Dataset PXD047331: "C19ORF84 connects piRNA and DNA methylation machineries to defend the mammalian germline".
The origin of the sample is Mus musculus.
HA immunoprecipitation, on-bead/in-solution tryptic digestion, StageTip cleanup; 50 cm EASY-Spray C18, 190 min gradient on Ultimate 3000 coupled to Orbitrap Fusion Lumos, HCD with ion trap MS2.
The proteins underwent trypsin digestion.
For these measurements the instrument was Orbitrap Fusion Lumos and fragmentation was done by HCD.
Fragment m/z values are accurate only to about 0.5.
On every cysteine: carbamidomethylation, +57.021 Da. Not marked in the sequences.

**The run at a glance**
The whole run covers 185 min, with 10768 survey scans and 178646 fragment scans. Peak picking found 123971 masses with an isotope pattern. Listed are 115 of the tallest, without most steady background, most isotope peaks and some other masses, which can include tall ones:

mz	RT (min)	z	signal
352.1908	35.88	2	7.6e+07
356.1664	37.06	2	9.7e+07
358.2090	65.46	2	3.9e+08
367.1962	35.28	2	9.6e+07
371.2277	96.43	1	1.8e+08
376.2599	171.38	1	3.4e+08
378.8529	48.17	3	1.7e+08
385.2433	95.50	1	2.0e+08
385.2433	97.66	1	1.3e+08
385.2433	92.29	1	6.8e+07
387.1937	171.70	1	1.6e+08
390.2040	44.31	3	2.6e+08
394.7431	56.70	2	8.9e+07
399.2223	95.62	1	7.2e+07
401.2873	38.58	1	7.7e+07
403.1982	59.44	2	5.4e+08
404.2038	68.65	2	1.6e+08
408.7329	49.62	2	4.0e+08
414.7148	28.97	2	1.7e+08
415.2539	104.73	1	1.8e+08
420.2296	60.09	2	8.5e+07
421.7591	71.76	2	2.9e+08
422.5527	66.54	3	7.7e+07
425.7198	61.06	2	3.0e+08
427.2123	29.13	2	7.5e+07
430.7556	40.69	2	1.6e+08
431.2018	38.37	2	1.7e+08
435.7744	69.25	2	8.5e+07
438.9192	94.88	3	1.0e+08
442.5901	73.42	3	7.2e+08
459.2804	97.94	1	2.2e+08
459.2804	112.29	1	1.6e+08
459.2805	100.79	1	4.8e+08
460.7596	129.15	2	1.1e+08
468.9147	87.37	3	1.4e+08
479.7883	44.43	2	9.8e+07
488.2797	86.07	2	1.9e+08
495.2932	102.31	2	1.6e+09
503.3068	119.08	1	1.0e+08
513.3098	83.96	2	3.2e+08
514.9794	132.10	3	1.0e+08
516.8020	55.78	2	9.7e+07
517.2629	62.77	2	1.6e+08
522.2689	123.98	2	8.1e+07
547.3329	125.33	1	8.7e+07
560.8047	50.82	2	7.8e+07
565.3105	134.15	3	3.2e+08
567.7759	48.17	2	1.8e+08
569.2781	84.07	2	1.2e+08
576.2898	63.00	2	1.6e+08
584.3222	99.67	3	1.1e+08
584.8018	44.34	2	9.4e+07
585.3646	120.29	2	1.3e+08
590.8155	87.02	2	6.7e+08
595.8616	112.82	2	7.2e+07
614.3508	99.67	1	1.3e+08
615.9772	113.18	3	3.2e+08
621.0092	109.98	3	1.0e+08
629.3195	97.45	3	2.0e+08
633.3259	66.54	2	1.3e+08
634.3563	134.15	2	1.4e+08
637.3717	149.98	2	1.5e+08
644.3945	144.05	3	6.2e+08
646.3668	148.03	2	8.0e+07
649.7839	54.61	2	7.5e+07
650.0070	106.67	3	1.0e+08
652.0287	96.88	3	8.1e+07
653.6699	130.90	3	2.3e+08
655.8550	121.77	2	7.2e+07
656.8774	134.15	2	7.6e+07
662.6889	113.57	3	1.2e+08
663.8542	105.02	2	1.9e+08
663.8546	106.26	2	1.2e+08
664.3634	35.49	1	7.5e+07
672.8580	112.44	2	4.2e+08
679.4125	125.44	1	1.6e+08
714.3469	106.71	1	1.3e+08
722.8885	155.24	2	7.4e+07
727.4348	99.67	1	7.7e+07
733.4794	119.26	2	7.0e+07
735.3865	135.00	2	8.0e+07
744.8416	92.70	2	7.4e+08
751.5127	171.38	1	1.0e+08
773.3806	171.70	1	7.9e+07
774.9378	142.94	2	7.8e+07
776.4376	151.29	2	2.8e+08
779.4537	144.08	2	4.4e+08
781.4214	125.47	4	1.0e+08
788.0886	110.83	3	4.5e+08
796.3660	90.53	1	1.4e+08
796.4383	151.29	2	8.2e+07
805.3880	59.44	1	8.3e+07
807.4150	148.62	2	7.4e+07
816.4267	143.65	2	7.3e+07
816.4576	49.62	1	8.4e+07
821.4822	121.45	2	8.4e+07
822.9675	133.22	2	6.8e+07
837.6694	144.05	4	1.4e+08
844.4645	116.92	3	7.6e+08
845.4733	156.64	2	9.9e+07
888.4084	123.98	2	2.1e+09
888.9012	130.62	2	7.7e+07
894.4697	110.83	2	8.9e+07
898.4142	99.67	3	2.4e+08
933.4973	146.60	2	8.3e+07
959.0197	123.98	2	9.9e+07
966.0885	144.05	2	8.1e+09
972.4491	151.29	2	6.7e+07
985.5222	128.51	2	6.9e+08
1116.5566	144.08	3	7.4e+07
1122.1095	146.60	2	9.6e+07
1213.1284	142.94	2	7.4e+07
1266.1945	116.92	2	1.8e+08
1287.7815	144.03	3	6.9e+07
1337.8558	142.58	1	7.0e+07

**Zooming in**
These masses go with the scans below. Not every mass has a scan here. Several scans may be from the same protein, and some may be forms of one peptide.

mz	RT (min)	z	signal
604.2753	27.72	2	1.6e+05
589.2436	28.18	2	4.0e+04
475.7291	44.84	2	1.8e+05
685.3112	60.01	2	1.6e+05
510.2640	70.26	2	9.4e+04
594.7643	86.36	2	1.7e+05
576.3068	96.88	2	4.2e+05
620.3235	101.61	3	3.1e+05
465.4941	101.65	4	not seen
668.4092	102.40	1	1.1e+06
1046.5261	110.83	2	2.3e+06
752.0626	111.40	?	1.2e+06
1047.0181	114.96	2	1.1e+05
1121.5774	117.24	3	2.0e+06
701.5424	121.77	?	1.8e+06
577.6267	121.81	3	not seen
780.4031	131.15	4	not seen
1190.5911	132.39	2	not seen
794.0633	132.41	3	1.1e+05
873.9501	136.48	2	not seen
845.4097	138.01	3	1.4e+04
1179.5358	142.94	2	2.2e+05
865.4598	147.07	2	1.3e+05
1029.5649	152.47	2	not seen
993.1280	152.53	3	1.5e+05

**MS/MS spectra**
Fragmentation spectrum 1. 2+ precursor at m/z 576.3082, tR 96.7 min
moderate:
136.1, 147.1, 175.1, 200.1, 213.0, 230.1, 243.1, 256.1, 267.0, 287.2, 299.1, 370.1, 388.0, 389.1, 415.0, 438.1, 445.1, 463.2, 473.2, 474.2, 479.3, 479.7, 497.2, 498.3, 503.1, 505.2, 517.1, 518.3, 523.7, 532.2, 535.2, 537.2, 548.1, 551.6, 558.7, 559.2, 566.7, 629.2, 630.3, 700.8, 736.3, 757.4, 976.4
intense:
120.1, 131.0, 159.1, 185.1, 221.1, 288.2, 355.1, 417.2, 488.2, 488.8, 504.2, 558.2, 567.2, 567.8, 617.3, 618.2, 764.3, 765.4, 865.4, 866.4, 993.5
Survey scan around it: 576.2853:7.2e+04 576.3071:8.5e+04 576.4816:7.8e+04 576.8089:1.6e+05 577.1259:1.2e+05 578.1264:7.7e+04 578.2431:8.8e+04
Peptide: SAQTFLSEIR
Certainty: 99%
From: Single-stranded DNA-binding protein 2 (Ssbp2, Q9CYZ8) (or a close relative)
Peak assignments: {"865.4": "y7", "617.3": "y5", "764.3": "y6", "504.2": "y4", "567.2": "parent-H2O++", "866.4": "y7 13C", "159.1": "b2", "120.1": "immonium F", "765.4": "y6 13C", "618.2": "y5 13C", "131.0": "a2", "417.2": "y3", "993.5": "y8", "288.2": "y2", "497.2": "y8++", "976.4": "y8-NH3", "505.2": "y4 13C", "287.2": "b3", "175.1": "y1", "388.0": "b4", "517.1": "b5-H2O", "370.1": "b4-H2O", "535.2": "b5"}

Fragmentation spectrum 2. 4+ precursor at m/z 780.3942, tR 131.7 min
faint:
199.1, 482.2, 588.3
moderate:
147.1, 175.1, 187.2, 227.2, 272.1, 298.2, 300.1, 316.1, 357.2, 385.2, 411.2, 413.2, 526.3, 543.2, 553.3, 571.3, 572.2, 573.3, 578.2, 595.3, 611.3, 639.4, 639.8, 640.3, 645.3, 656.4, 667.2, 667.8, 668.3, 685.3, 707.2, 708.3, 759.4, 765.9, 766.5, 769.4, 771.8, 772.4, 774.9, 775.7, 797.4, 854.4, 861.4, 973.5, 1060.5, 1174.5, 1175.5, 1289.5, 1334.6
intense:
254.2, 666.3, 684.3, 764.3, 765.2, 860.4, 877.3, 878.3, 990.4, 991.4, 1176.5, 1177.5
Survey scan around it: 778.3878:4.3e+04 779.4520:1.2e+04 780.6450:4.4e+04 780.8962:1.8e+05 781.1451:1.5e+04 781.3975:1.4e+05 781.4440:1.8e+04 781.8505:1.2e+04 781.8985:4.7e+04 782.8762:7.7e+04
Peptide: DVTLPLEAERPLVTDM[Oxidation]TPSLETEM[Oxidation]TLGK
Certainty: 90%
From: Microtubule-associated protein 4 (Map4, P27546)
Peak assignments: {"1176.5": "y21++", "667.8": "b12++", "639.4": "b6", "187.2": "a2 or y2-NH3", "1334.6": "b12", "526.3": "b5", "298.2": "b3-H2O", "316.1": "b3", "300.1": "y3-NH3", "147.1": "y1", "411.2": "b4-H2O"}

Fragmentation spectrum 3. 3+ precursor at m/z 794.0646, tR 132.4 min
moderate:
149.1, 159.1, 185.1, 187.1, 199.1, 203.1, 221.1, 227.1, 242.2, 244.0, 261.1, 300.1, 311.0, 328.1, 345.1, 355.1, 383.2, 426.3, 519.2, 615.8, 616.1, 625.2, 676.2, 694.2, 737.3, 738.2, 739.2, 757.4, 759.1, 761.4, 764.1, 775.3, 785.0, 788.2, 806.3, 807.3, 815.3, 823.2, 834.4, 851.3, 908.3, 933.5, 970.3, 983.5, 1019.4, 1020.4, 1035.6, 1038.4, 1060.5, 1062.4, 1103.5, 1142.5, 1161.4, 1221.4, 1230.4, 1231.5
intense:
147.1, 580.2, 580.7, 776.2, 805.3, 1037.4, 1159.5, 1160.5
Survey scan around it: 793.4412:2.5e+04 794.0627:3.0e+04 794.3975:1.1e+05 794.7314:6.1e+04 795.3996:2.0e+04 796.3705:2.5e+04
Peptide: YM[Oxidation]NSLLIGELAPEQPSFEPTK
Certainty: 99%
From: Acyl-CoA (8-3)-desaturase (Fads1, Q920L1)
Peak assignments: {"1159.5": "y10", "1160.5": "y10 13C", "580.2": "y10++", "1037.4": "b9", "147.1": "y1", "805.3": "y7", "738.2": "b6", "1230.4": "y11", "426.3": "b7++", "851.3": "b7", "1038.4": "b9 13C", "806.3": "y7 13C", "345.1": "y3", "519.2": "b9++", "1221.4": "b11", "908.3": "b8", "615.8": "y11++", "739.2": "b6 13C", "1019.4": "b9-H2O", "737.3": "y13++", "834.4": "b7-NH3", "1231.5": "y11 13C", "1062.4": "y9", "933.5": "y8", "328.1": "y3-NH3", "625.2": "b5", "1035.6": "y19++", "311.0": "b2"}

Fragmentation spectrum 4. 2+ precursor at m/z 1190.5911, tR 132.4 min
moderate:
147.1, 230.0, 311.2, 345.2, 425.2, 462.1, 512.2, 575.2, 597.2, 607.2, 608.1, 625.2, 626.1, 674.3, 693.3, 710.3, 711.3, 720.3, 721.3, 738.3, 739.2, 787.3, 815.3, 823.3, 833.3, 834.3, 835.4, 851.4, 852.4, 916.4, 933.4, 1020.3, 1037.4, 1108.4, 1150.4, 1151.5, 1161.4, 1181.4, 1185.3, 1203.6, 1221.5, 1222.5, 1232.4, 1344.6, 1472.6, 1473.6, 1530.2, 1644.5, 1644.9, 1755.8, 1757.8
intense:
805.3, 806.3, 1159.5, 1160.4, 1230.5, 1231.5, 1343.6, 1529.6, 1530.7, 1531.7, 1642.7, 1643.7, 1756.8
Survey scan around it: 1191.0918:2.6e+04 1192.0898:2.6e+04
The same neutral mass as scan 3, in a different charge state and at about the same time. The peaks in common include scan 3's b9, b11, y1, y3, y7, y8, y10 and y11.
Peptide: YM[Oxidation]NSLLIGELAPEQPSFEPTK
Certainty: 99%
From: Acyl-CoA (8-3)-desaturase (Fads1, Q920L1)
Peak assignments: {"1159.5": "y10", "1529.6": "y14", "1160.4": "y10 13C", "1230.5": "y11", "805.3": "y7", "1642.7": "y15", "1231.5": "y11 13C", "1643.7": "y15 13C", "1343.6": "y12", "806.3": "y7 13C", "1344.6": "y12 13C", "834.3": "b7-NH3", "738.3": "b6", "1755.8": "y16", "345.2": "y3", "721.3": "b6-NH3", "851.4": "b7", "625.2": "b5", "1037.4": "b9", "1472.6": "y13", "512.2": "b4", "710.3": "a6", "933.4": "y8", "720.3": "b6-H2O", "147.1": "y1", "425.2": "b3", "311.2": "b2", "607.2": "b5-H2O", "823.3": "a7", "1473.6": "y13 13C", "835.4": "b7-NH3 13C", "1150.4": "b10", "597.2": "a5", "787.3": "y7-H2O", "833.3": "b7-H2O", "1221.5": "b11", "230.0": "y2-H2O", "626.1": "b5 13C", "1020.3": "b9-NH3", "916.4": "y8-NH3", "852.4": "b7 13C", "1203.6": "b11-H2O", "1181.4": "parent-H2O++"}

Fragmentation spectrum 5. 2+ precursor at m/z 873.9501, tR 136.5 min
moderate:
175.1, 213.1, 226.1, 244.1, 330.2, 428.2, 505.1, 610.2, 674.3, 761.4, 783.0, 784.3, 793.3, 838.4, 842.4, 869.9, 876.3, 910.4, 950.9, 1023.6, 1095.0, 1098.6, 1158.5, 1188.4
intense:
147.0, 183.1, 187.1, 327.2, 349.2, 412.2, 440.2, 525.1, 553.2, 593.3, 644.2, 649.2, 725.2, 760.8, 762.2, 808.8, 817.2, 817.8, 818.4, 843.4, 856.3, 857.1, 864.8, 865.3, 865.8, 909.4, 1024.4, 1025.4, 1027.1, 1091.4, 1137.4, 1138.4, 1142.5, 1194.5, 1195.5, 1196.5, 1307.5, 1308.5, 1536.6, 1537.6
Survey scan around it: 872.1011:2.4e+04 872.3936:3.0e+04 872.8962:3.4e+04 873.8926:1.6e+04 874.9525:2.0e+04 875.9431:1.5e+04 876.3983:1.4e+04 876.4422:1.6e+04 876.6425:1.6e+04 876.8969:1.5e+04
Peptide: IPDNLGLDFISGGVSDK
Certainty: 99%
From: Histone-lysine N-methyltransferase, H3 lysine-36 specific (Nsd1, O88491)
Peak assignments: {"1194.5": "y12", "817.8": "y16++", "1195.5": "y12 13C", "440.2": "b4", "649.2": "y7", "1024.4": "y10", "865.3": "parent-H2O++", "909.4": "y9", "1025.4": "y10 13C", "1537.6": "y15 13C", "1536.6": "y15", "1137.4": "y11", "147.0": "y1", "349.2": "y3", "183.1": "a2", "553.2": "b5", "1307.5": "y13", "762.2": "y8", "593.3": "b6-NH3", "610.2": "b6", "505.1": "y5", "838.4": "b8", "910.4": "y9 13C", "244.1": "y2-H2O", "1098.6": "b10"}

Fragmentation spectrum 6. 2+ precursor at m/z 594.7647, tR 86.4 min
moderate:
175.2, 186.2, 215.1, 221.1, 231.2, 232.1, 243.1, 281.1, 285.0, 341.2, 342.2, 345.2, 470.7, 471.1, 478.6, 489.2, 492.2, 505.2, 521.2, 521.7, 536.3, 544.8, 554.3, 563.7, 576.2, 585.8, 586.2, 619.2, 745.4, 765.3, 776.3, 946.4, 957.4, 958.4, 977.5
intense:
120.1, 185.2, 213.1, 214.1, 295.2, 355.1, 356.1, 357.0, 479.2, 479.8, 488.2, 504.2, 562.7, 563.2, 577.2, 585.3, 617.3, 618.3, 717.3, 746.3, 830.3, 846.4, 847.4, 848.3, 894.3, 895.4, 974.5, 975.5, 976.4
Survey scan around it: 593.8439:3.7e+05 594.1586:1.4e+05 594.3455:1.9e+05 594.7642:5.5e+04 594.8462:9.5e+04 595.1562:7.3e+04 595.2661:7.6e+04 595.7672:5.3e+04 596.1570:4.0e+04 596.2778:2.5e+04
Peptide: FM[Oxidation]ECLM[Oxidation]IGR
Certainty: 90%
From: Integrator complex subunit 3 (Ints3, Q7TPD0)
Peak assignments: {"894.3": "y7", "214.1": "y2-H2O", "895.4": "y7 13C", "295.2": "b2", "765.3": "y6", "521.2": "y8++", "175.2": "y1", "585.8": "parent-H2O++", "232.1": "y2", "957.4": "b7", "492.2": "y4", "345.2": "y3"}

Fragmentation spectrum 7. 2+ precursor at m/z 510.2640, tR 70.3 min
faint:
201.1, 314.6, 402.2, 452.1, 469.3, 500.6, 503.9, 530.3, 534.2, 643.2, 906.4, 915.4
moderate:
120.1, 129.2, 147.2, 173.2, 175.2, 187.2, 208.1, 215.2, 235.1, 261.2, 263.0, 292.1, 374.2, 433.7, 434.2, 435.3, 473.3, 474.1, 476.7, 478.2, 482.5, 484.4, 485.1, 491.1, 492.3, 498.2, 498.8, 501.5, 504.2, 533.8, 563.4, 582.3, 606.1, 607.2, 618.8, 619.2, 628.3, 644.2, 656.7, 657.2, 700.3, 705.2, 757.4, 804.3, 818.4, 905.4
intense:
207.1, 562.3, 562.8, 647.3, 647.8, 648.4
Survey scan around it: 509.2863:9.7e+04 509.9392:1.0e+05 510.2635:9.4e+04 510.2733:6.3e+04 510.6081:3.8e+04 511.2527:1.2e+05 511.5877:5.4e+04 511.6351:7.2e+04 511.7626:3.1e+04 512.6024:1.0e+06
Peptide: DGM[Oxidation]NIVLNK
Certainty: 90%
From: Integrator complex subunit 3 (Ints3, Q7TPD0)
Peak assignments: {"292.1": "a3", "501.5": "parent-H2O++", "700.3": "y6", "473.3": "y4", "628.3": "b6-H2O", "147.2": "y1", "374.2": "y3", "129.2": "y1-H2O", "434.2": "b4", "173.2": "b2", "261.2": "y2", "474.1": "y4 13C", "530.3": "b5-NH3"}

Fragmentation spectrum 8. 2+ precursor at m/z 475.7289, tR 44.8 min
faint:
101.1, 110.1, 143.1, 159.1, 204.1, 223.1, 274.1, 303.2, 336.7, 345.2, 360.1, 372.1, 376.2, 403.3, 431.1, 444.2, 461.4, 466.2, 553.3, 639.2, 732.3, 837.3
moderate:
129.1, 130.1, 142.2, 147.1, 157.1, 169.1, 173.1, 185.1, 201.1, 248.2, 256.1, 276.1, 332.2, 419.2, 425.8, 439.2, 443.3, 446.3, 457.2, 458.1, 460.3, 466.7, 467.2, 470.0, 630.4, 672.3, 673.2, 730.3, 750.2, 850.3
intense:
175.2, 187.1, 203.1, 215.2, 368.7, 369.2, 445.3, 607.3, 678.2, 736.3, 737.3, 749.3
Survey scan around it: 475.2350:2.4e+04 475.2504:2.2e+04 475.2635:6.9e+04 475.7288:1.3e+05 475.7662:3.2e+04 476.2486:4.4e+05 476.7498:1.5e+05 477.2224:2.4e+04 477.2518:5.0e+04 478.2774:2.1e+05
Peptide: LTPDM[Oxidation]ETK
Certainty: 98%
From: Integrator complex subunit 3 (Ints3, Q7TPD0)
Peak assignments: {"736.3": "y6", "368.7": "y6++", "187.1": "a2", "737.3": "y6 13C", "215.2": "b2", "130.1": "y1-NH3", "466.7": "parent-H2O++", "129.1": "y1-H2O", "147.1": "y1", "248.2": "y2", "837.3": "y7", "639.2": "y5"}

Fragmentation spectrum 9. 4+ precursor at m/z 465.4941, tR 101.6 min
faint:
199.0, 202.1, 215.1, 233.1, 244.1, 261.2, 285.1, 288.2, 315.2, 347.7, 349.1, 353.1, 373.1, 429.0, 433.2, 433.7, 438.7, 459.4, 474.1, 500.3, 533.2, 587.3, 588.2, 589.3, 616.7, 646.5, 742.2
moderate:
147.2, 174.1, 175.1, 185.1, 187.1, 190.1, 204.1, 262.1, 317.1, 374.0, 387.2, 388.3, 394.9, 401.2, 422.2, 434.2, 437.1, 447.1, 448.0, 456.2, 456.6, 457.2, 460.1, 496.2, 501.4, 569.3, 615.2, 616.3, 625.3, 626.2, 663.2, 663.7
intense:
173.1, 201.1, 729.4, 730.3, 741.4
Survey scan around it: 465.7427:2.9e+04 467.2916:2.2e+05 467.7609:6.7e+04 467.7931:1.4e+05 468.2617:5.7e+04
Peptide: KDPDINM[Oxidation]HPLFFALGK
Certainty: 90%
From: Acyl-CoA (8-3)-desaturase (Fads1, Q920L1)
Peak assignments: {"456.2": "b4", "447.1": "y8++", "147.2": "y1", "569.3": "b5", "663.2": "b11++", "187.1": "y2-NH3", "388.3": "y4", "317.1": "y3", "204.1": "y2", "244.1": "b2"}

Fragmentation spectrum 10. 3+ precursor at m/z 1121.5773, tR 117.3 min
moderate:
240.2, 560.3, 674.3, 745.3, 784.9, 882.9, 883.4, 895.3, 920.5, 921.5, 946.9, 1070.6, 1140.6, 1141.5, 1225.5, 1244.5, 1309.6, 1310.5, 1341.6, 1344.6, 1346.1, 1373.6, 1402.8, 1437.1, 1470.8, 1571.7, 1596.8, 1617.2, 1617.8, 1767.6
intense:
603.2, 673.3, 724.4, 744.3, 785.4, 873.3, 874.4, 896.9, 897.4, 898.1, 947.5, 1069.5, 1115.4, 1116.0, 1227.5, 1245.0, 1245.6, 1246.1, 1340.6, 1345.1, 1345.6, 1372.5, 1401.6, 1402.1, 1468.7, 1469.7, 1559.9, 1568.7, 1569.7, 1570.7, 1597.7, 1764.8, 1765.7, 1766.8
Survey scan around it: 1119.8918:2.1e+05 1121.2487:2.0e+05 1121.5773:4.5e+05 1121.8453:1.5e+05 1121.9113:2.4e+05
Peptide: no reliable match

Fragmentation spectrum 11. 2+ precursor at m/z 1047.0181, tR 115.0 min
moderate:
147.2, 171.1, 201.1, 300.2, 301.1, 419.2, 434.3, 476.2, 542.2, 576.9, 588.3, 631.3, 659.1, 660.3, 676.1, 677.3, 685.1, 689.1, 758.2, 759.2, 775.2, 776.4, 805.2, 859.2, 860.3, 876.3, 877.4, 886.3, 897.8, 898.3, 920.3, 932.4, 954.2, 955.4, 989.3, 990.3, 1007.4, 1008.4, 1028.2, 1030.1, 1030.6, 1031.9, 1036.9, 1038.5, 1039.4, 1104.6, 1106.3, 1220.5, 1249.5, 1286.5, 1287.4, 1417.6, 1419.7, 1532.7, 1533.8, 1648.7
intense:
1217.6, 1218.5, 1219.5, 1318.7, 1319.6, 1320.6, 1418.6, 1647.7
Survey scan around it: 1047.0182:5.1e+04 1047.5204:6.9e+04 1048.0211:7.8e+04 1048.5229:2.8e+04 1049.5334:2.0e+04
Peptide: VAEFNN[Deamidated]VTPLSEEEVTSVK
Certainty: 65%
Not ruled out: VAEFN[Deamidated]NVTPLSEEEVTSVK (30%)
Same sequence; the site is what is uncertain.
From: Microtubule-associated protein 4 (Map4, P27546)
Peak assignments (best match): {"1217.6": "y11", "1318.7": "y12", "171.1": "b2", "1417.6": "y13", "300.2": "b3", "758.2": "b7-NH3", "897.8": "y16++", "147.2": "y1", "660.3": "y12++", "876.3": "b8", "676.1": "b6", "659.1": "b6-NH3", "859.2": "b8-NH3", "775.2": "b7", "434.3": "y4", "1532.7": "y14", "1007.4": "y9", "419.2": "a4", "920.3": "y8"}

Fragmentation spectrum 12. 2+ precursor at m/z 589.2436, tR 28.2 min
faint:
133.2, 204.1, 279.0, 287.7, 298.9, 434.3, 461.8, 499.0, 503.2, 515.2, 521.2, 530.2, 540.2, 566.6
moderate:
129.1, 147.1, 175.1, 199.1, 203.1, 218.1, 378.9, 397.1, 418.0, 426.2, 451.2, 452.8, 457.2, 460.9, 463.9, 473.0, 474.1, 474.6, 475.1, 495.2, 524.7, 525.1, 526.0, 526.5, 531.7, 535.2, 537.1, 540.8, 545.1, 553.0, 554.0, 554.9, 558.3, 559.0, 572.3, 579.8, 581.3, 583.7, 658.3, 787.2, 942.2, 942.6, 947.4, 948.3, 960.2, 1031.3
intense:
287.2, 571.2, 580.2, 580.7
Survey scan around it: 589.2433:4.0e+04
Peptide: ETCEHSSEAK
Certainty: 99%
From: Single-stranded DNA-binding protein 2 (Ssbp2, Q9CYZ8)
Peak assignments: {"580.2": "parent-H2O++", "947.4": "y8", "218.1": "y2", "474.1": "y8++", "525.1": "y9++", "129.1": "y1-H2O", "948.3": "y8 13C", "960.2": "b8", "1031.3": "b9", "787.2": "y7", "658.3": "y6", "147.1": "y1", "942.2": "b8-H2O", "203.1": "a2", "434.3": "y4", "521.2": "y5", "503.2": "y5-H2O"}

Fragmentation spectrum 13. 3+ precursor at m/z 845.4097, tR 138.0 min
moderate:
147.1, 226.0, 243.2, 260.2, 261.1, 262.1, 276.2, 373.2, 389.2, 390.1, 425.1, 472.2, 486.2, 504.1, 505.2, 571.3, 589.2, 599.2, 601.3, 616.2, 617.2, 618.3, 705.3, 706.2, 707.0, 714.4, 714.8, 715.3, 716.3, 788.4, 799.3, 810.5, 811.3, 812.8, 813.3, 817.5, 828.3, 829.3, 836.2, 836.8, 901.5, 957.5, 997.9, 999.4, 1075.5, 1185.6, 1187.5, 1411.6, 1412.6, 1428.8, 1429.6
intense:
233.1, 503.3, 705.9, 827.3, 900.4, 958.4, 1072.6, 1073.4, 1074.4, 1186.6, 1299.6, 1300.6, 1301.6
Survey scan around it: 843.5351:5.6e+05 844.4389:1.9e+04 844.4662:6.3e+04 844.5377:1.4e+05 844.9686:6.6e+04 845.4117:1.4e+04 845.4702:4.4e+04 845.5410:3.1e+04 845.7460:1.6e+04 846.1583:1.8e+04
Peptide: not identified

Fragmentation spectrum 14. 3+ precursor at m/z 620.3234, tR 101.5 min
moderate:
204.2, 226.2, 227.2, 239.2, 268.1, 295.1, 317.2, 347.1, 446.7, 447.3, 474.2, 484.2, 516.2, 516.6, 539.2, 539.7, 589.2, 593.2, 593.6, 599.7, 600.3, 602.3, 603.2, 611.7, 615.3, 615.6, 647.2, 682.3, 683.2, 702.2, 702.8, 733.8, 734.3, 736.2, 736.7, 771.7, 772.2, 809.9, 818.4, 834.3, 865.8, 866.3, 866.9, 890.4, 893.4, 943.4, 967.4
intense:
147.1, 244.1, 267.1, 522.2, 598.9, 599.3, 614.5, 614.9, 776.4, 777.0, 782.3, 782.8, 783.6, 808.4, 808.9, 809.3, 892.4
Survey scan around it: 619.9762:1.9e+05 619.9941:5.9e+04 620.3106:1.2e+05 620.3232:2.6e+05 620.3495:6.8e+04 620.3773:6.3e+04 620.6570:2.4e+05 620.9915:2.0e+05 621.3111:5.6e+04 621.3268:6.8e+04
Same neutral mass as scan 9, at another charge and at about the same time. The peaks in common include that scan's b2, y1, y2, y3 and y8++.
Peptide: KDPDINM[Oxidation]HPLFFALGK
Certainty: 99%
From: Acyl-CoA (8-3)-desaturase (Fads1, Q920L1)
Peak assignments: {"808.4": "y14++", "147.1": "y1", "892.4": "y8", "244.1": "b2", "614.5": "parent-H2O+++", "865.8": "y15++", "446.7": "y8++", "226.2": "b2-H2O", "893.4": "y8 13C", "204.2": "y2", "317.2": "y3", "771.7": "b13++", "484.2": "b8++", "702.8": "y12++", "967.4": "b8", "683.2": "b6", "682.3": "y6", "736.2": "b12++"}

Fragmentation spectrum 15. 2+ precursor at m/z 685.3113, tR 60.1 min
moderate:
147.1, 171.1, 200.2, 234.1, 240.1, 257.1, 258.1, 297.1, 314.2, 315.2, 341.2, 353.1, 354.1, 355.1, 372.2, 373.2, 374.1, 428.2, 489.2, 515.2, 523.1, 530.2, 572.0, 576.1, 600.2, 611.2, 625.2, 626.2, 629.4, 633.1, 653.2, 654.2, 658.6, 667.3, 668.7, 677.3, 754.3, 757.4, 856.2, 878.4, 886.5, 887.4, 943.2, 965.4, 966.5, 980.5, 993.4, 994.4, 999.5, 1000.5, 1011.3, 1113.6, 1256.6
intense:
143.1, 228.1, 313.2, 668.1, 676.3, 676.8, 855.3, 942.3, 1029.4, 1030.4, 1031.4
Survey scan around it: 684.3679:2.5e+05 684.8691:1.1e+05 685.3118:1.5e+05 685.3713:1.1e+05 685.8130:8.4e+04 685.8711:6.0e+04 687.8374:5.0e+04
Peptide: LGGISSTEEM[Oxidation]DSK
Certainty: 99%
From: E3 ubiquitin-protein ligase BRE1B (Rnf40, Q3U319)
Peak assignments: {"1029.4": "y9", "676.3": "parent-H2O++", "1030.4": "y9 13C", "313.2": "a4", "942.3": "y8", "228.1": "b3", "855.3": "y7", "143.1": "a2", "943.2": "y8 13C", "341.2": "b4", "171.1": "b2", "600.2": "y11++", "1256.6": "y12", "625.2": "y5", "754.3": "y6", "234.1": "y2", "515.2": "y9++ or b6", "993.4": "a10", "147.1": "y1", "200.2": "a3", "1011.3": "y9-H2O", "856.2": "y7 13C", "428.2": "b5"}

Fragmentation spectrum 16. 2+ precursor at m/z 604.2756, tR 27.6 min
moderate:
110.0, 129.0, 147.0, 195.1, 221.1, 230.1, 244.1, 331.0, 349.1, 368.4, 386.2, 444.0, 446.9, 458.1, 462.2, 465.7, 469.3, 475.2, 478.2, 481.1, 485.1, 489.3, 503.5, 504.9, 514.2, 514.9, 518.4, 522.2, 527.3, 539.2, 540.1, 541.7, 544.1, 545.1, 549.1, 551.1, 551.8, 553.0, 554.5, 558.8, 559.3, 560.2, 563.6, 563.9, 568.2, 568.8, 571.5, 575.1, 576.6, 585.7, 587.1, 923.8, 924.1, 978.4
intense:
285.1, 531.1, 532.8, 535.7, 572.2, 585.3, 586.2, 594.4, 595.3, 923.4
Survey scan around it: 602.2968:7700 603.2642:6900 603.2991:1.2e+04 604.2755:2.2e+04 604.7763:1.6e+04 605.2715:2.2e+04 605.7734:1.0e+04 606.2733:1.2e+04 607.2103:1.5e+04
Peptide: HM[Oxidation]PYNHQHK
Certainty: 95%
From: Acyl-CoA (8-3)-desaturase (Fads1, Q920L1)
Peak assignments: {"923.4": "y7", "285.1": "b2", "535.7": "y8++", "545.1": "b4", "129.0": "y1-H2O", "527.3": "b4-H2O", "147.0": "y1"}

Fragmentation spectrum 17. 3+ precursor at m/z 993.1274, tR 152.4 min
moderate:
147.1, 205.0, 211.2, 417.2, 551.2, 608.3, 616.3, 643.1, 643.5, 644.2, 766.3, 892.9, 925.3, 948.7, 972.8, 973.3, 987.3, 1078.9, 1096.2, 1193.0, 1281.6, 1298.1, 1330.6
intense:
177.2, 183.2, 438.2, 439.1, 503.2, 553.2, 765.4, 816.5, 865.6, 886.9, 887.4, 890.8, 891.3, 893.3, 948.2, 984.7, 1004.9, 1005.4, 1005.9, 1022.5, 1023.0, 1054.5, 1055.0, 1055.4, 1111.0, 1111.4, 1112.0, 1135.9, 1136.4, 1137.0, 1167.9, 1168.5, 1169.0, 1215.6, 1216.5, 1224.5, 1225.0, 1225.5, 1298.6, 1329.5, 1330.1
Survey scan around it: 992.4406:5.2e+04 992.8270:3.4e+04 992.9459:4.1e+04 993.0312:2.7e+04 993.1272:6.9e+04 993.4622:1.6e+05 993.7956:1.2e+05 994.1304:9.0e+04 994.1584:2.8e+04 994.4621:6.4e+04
Peptide: GFDPLLNLVLDGTM[Oxidation]EYM[Oxidation]RDPDDQYK
Certainty: 99%
From: U6 snRNA-associated Sm-like protein LSm7 (Lsm7, Q9CQQ8)
Peak assignments: {"886.9": "y22+++", "1168.5": "y19++", "1225.0": "y20++", "1054.5": "y17++", "1111.4": "y18++", "765.4": "y6", "1330.1": "y22++", "1004.9": "y16++", "177.2": "a2", "553.2": "y4", "816.5": "b15++", "891.3": "y14++", "948.2": "y15++", "438.2": "y3", "417.2": "b4", "147.1": "y1", "205.0": "b2", "987.3": "parent-H2O+++", "643.5": "b6", "766.3": "y6 13C", "925.3": "y23+++"}

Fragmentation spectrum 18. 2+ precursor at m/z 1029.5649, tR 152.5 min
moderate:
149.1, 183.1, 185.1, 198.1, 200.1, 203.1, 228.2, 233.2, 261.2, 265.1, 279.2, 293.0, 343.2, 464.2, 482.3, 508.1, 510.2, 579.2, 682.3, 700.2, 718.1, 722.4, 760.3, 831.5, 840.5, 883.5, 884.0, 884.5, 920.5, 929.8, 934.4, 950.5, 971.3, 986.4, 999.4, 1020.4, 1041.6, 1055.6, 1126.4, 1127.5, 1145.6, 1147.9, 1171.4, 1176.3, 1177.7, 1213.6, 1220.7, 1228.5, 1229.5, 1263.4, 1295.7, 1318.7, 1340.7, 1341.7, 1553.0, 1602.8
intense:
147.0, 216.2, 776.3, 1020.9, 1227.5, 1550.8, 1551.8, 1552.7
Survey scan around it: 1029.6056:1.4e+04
Peptide: YESKPLLTAFADIVYSLK
Certainty: 99%
From: Acyl-CoA (8-3)-desaturase (Fads1, Q920L1)
Peak assignments: {"1550.8": "y14", "1551.8": "y14 13C", "147.0": "y1", "1227.5": "y11", "508.1": "b4", "1340.7": "y12", "1126.4": "y10", "510.2": "y4", "883.5": "y16++", "1020.4": "parent-H2O++", "700.2": "b6-H2O", "1341.7": "y12 13C", "293.0": "b2", "831.5": "b7", "1228.5": "y11 13C", "722.4": "y6", "1055.6": "y9", "265.1": "a2", "1318.7": "b12-H2O", "986.4": "b9-NH3"}

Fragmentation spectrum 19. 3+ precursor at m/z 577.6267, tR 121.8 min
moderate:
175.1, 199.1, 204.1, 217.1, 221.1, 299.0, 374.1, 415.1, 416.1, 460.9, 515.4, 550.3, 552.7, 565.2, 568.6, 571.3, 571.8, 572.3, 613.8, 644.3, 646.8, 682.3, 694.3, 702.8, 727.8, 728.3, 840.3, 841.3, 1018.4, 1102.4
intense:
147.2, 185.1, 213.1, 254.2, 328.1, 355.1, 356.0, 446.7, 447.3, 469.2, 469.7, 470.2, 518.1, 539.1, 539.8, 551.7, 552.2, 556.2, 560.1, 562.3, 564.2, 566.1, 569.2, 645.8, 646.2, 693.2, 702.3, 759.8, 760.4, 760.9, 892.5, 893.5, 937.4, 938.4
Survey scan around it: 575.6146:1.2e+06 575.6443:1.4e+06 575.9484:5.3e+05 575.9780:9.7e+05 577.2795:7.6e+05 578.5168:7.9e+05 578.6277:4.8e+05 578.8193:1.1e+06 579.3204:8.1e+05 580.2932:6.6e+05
Against scan 9, this peptide measures about 128.09 Da lighter. The peaks in common include that scan's y1, y2 and y8++. Moved by the same mass: scan 9's b4 to 328.1 (b3 here).
Peptide: DPDINM[Oxidation]HPLFFALGK
Certainty: 95%
From: Acyl-CoA (8-3)-desaturase (Fads1, Q920L1)
Peak assignments: {"469.2": "b8++", "760.4": "y13++", "185.1": "a2", "645.8": "y11++", "328.1": "b3", "892.5": "y8", "213.1": "b2", "446.7": "y8++", "147.2": "y1", "893.5": "y8 13C", "571.8": "parent-H2O+++", "702.8": "y12++", "204.1": "y2", "682.3": "y6", "515.4": "y9++"}

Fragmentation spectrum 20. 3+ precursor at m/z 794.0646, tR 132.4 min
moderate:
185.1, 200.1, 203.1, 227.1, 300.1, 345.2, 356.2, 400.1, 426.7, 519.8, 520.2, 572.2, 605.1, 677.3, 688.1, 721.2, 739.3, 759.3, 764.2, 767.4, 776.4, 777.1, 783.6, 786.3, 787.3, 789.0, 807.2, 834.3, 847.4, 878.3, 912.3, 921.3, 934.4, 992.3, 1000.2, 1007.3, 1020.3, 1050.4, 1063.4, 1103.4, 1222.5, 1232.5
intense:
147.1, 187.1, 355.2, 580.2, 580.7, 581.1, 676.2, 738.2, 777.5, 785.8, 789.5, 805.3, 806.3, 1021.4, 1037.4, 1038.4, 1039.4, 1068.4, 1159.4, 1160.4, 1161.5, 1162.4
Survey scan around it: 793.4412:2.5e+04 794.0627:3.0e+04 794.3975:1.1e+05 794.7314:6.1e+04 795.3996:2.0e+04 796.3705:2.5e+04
The same precursor as scan 3 and at about the same time. Recurring here: that scan's b6, b9, y1, y3, y7 and y10.
Peptide: YM[Oxidation]NSLLIGELAPEQPSFEPTK
Certainty: 90%
From: Acyl-CoA (8-3)-desaturase (Fads1, Q920L1)
Peak assignments: {"1159.4": "y10", "580.7": "y10++", "147.1": "y1", "1037.4": "b9", "805.3": "y7", "738.2": "b6", "878.3": "y16++", "721.2": "b6-NH3", "345.2": "y3", "739.3": "b6 13C", "834.3": "b7-NH3"}

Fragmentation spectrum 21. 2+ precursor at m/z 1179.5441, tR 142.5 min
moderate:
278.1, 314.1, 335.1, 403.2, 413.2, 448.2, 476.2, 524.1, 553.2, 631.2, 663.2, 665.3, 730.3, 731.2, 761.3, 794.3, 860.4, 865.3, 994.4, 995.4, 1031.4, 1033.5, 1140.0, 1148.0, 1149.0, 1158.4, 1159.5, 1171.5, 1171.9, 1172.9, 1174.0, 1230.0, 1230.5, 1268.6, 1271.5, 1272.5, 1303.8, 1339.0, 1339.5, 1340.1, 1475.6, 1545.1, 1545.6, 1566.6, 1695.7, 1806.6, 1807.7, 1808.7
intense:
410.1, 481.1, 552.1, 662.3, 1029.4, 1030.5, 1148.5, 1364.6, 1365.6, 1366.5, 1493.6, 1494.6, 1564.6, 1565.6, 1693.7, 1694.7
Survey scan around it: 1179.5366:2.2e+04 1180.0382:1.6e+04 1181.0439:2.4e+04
Peptide: DFM[Oxidation]AALEAEPYDDIVGETVEK
Certainty: 99%
From: Microtubule-associated protein 4 (Map4, P27546)
Peak assignments: {"1364.6": "y12", "1365.6": "y12 13C", "552.1": "b5", "1564.6": "y14", "1565.6": "y14 13C", "1694.7": "y15 13C", "481.1": "b4", "1493.6": "y13", "1693.7": "y15", "662.3": "y6", "1494.6": "y13 13C", "410.1": "b3", "665.3": "b6", "865.3": "b8", "794.3": "b7", "553.2": "b5 13C", "761.3": "y7", "994.4": "b9", "476.2": "y4", "663.2": "y6 13C", "524.1": "a5", "995.4": "b9 13C"}

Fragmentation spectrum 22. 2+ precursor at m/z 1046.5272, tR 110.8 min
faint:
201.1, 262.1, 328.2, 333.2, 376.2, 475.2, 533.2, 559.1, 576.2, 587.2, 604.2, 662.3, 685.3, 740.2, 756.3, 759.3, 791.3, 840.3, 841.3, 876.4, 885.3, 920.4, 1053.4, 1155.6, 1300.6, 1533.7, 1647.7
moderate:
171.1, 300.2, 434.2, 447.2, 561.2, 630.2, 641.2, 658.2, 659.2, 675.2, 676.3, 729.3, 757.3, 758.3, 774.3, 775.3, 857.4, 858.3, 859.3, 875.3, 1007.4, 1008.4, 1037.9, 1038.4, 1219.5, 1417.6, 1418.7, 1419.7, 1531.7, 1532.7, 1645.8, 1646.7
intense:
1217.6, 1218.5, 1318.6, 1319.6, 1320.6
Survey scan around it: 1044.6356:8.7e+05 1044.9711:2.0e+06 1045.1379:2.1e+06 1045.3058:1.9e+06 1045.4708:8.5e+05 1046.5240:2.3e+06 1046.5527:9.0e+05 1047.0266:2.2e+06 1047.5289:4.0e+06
Peptide: VAEFNNVTPLSEEEVTSVK
Certainty: 99%
From: Microtubule-associated protein 4 (Map4, P27546)
Peak assignments: {"1217.6": "y11", "1318.6": "y12", "1319.6": "y12 13C", "1218.5": "y11 13C", "658.2": "b6-NH3", "774.3": "b7", "1417.6": "y13", "1418.7": "y13 13C", "300.2": "b3", "675.2": "b6", "757.3": "b7-NH3", "1531.7": "y14", "1007.4": "y9", "1532.7": "y14 13C", "1646.7": "y15 13C", "858.3": "b8-NH3", "1645.8": "y15", "434.2": "y4", "171.1": "b2", "875.3": "b8", "561.2": "b5", "857.4": "b8-H2O", "659.2": "b6-NH3 13C", "676.3": "b6 13C", "447.2": "b4", "1008.4": "y9 13C", "775.3": "b7 13C", "859.3": "b8-NH3 13C", "1300.6": "y12-H2O", "333.2": "y3", "920.4": "y8", "791.3": "y7", "876.4": "b8 13C", "1155.6": "b11-NH3", "662.3": "y6", "756.3": "b7-H2O"}

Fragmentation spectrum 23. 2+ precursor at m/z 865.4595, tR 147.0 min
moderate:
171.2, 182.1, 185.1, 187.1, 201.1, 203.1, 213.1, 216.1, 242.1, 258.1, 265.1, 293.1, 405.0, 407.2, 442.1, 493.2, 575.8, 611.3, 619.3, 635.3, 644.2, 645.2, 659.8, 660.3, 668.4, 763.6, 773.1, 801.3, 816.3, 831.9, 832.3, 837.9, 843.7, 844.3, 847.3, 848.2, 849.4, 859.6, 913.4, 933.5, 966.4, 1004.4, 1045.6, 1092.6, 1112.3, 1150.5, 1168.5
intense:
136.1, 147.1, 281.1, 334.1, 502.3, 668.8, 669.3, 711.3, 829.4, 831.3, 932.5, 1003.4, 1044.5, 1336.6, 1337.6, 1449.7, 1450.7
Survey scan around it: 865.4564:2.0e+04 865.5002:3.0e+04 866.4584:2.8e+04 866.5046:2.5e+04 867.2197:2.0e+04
Relative to scan 18, this peptide measures about 328.21 Da lighter. Shared peaks include that scan's b2 and b7. Moved by the same mass: scan 18's y4 to 182.1 (y1 here).
Peptide: YESKPLLTAFADIVY
Certainty: 99%
From: Acyl-CoA (8-3)-desaturase (Fads1, Q920L1)
Peak assignments: {"1336.6": "b12", "668.8": "b12++", "1337.6": "b12 13C", "1003.4": "b9", "1449.7": "b13", "831.3": "b7", "281.1": "y2", "932.5": "b8", "1450.7": "b13 13C", "502.3": "b9++", "575.8": "b10++", "1004.4": "b9 13C", "933.5": "b8 13C", "182.1": "y1", "611.3": "b11++", "293.1": "b2", "265.1": "a2", "1150.5": "b10"}

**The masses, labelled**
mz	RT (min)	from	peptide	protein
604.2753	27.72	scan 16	HM[Oxidation]PYNHQHK	Fads1
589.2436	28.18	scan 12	ETCEHSSEAK	Ssbp2
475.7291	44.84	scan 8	LTPDM[Oxidation]ETK	Ints3
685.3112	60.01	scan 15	LGGISSTEEM[Oxidation]DSK	Rnf40
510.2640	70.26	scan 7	DGM[Oxidation]NIVLNK	Ints3
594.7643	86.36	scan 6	FM[Oxidation]ECLM[Oxidation]IGR	Ints3
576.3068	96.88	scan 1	SAQTFLSEIR	Ssbp2 (or a close relative)
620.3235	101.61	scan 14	KDPDINM[Oxidation]HPLFFALGK	Fads1
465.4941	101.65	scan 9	KDPDINM[Oxidation]HPLFFALGK	Fads1
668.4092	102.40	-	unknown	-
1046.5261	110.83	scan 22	VAEFNNVTPLSEEEVTSVK	Map4
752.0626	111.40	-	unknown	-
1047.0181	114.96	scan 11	VAEFNN[Deamidated]VTPLSEEEVTSVK (site uncertain)	Map4
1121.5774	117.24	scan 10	unknown	-
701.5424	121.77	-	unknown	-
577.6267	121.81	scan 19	DPDINM[Oxidation]HPLFFALGK	Fads1
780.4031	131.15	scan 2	DVTLPLEAERPLVTDM[Oxidation]TPSLETEM[Oxidation]TLGK	Map4
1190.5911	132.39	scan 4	YM[Oxidation]NSLLIGELAPEQPSFEPTK	Fads1
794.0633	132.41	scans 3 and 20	YM[Oxidation]NSLLIGELAPEQPSFEPTK	Fads1
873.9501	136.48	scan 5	IPDNLGLDFISGGVSDK	Nsd1
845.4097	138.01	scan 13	unknown	-
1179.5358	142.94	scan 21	DFM[Oxidation]AALEAEPYDDIVGETVEK	Map4
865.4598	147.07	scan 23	YESKPLLTAFADIVY	Fads1
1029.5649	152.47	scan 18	YESKPLLTAFADIVYSLK	Fads1
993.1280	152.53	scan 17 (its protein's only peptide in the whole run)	GFDPLLNLVLDGTM[Oxidation]EYM[Oxidation]RDPDDQYK	Lsm7 (rests on one peptide)

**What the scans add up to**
- Scans 1 and 12: 2 peptides of Single-stranded DNA-binding protein 2 (Ssbp2, Q9CYZ8). These scans cover residues 38-47 and 80-89 of its 361 residues. 1 of the peptides could also come from a close relative.
- Scans 2, 11, 21 and 22: 3 peptides of Microtubule-associated protein 4 (Map4, P27546). These scans cover residues 24-44, 431-458 and 496-514 of its 1125 residues.
- Scans 3, 4, 9, 14, 16, 18, 19, 20 and 23: 6 peptides of Acyl-CoA (8-3)-desaturase (Fads1, Q920L1). These scans cover residues 87-107, 231-246, 259-267 and 417-434 of its 447 residues.
- Scans 6, 7 and 8: 3 peptides of Integrator complex subunit 3 (Ints3, Q7TPD0). These scans cover residues 116-124, 243-251 and 304-311 of its 1041 residues.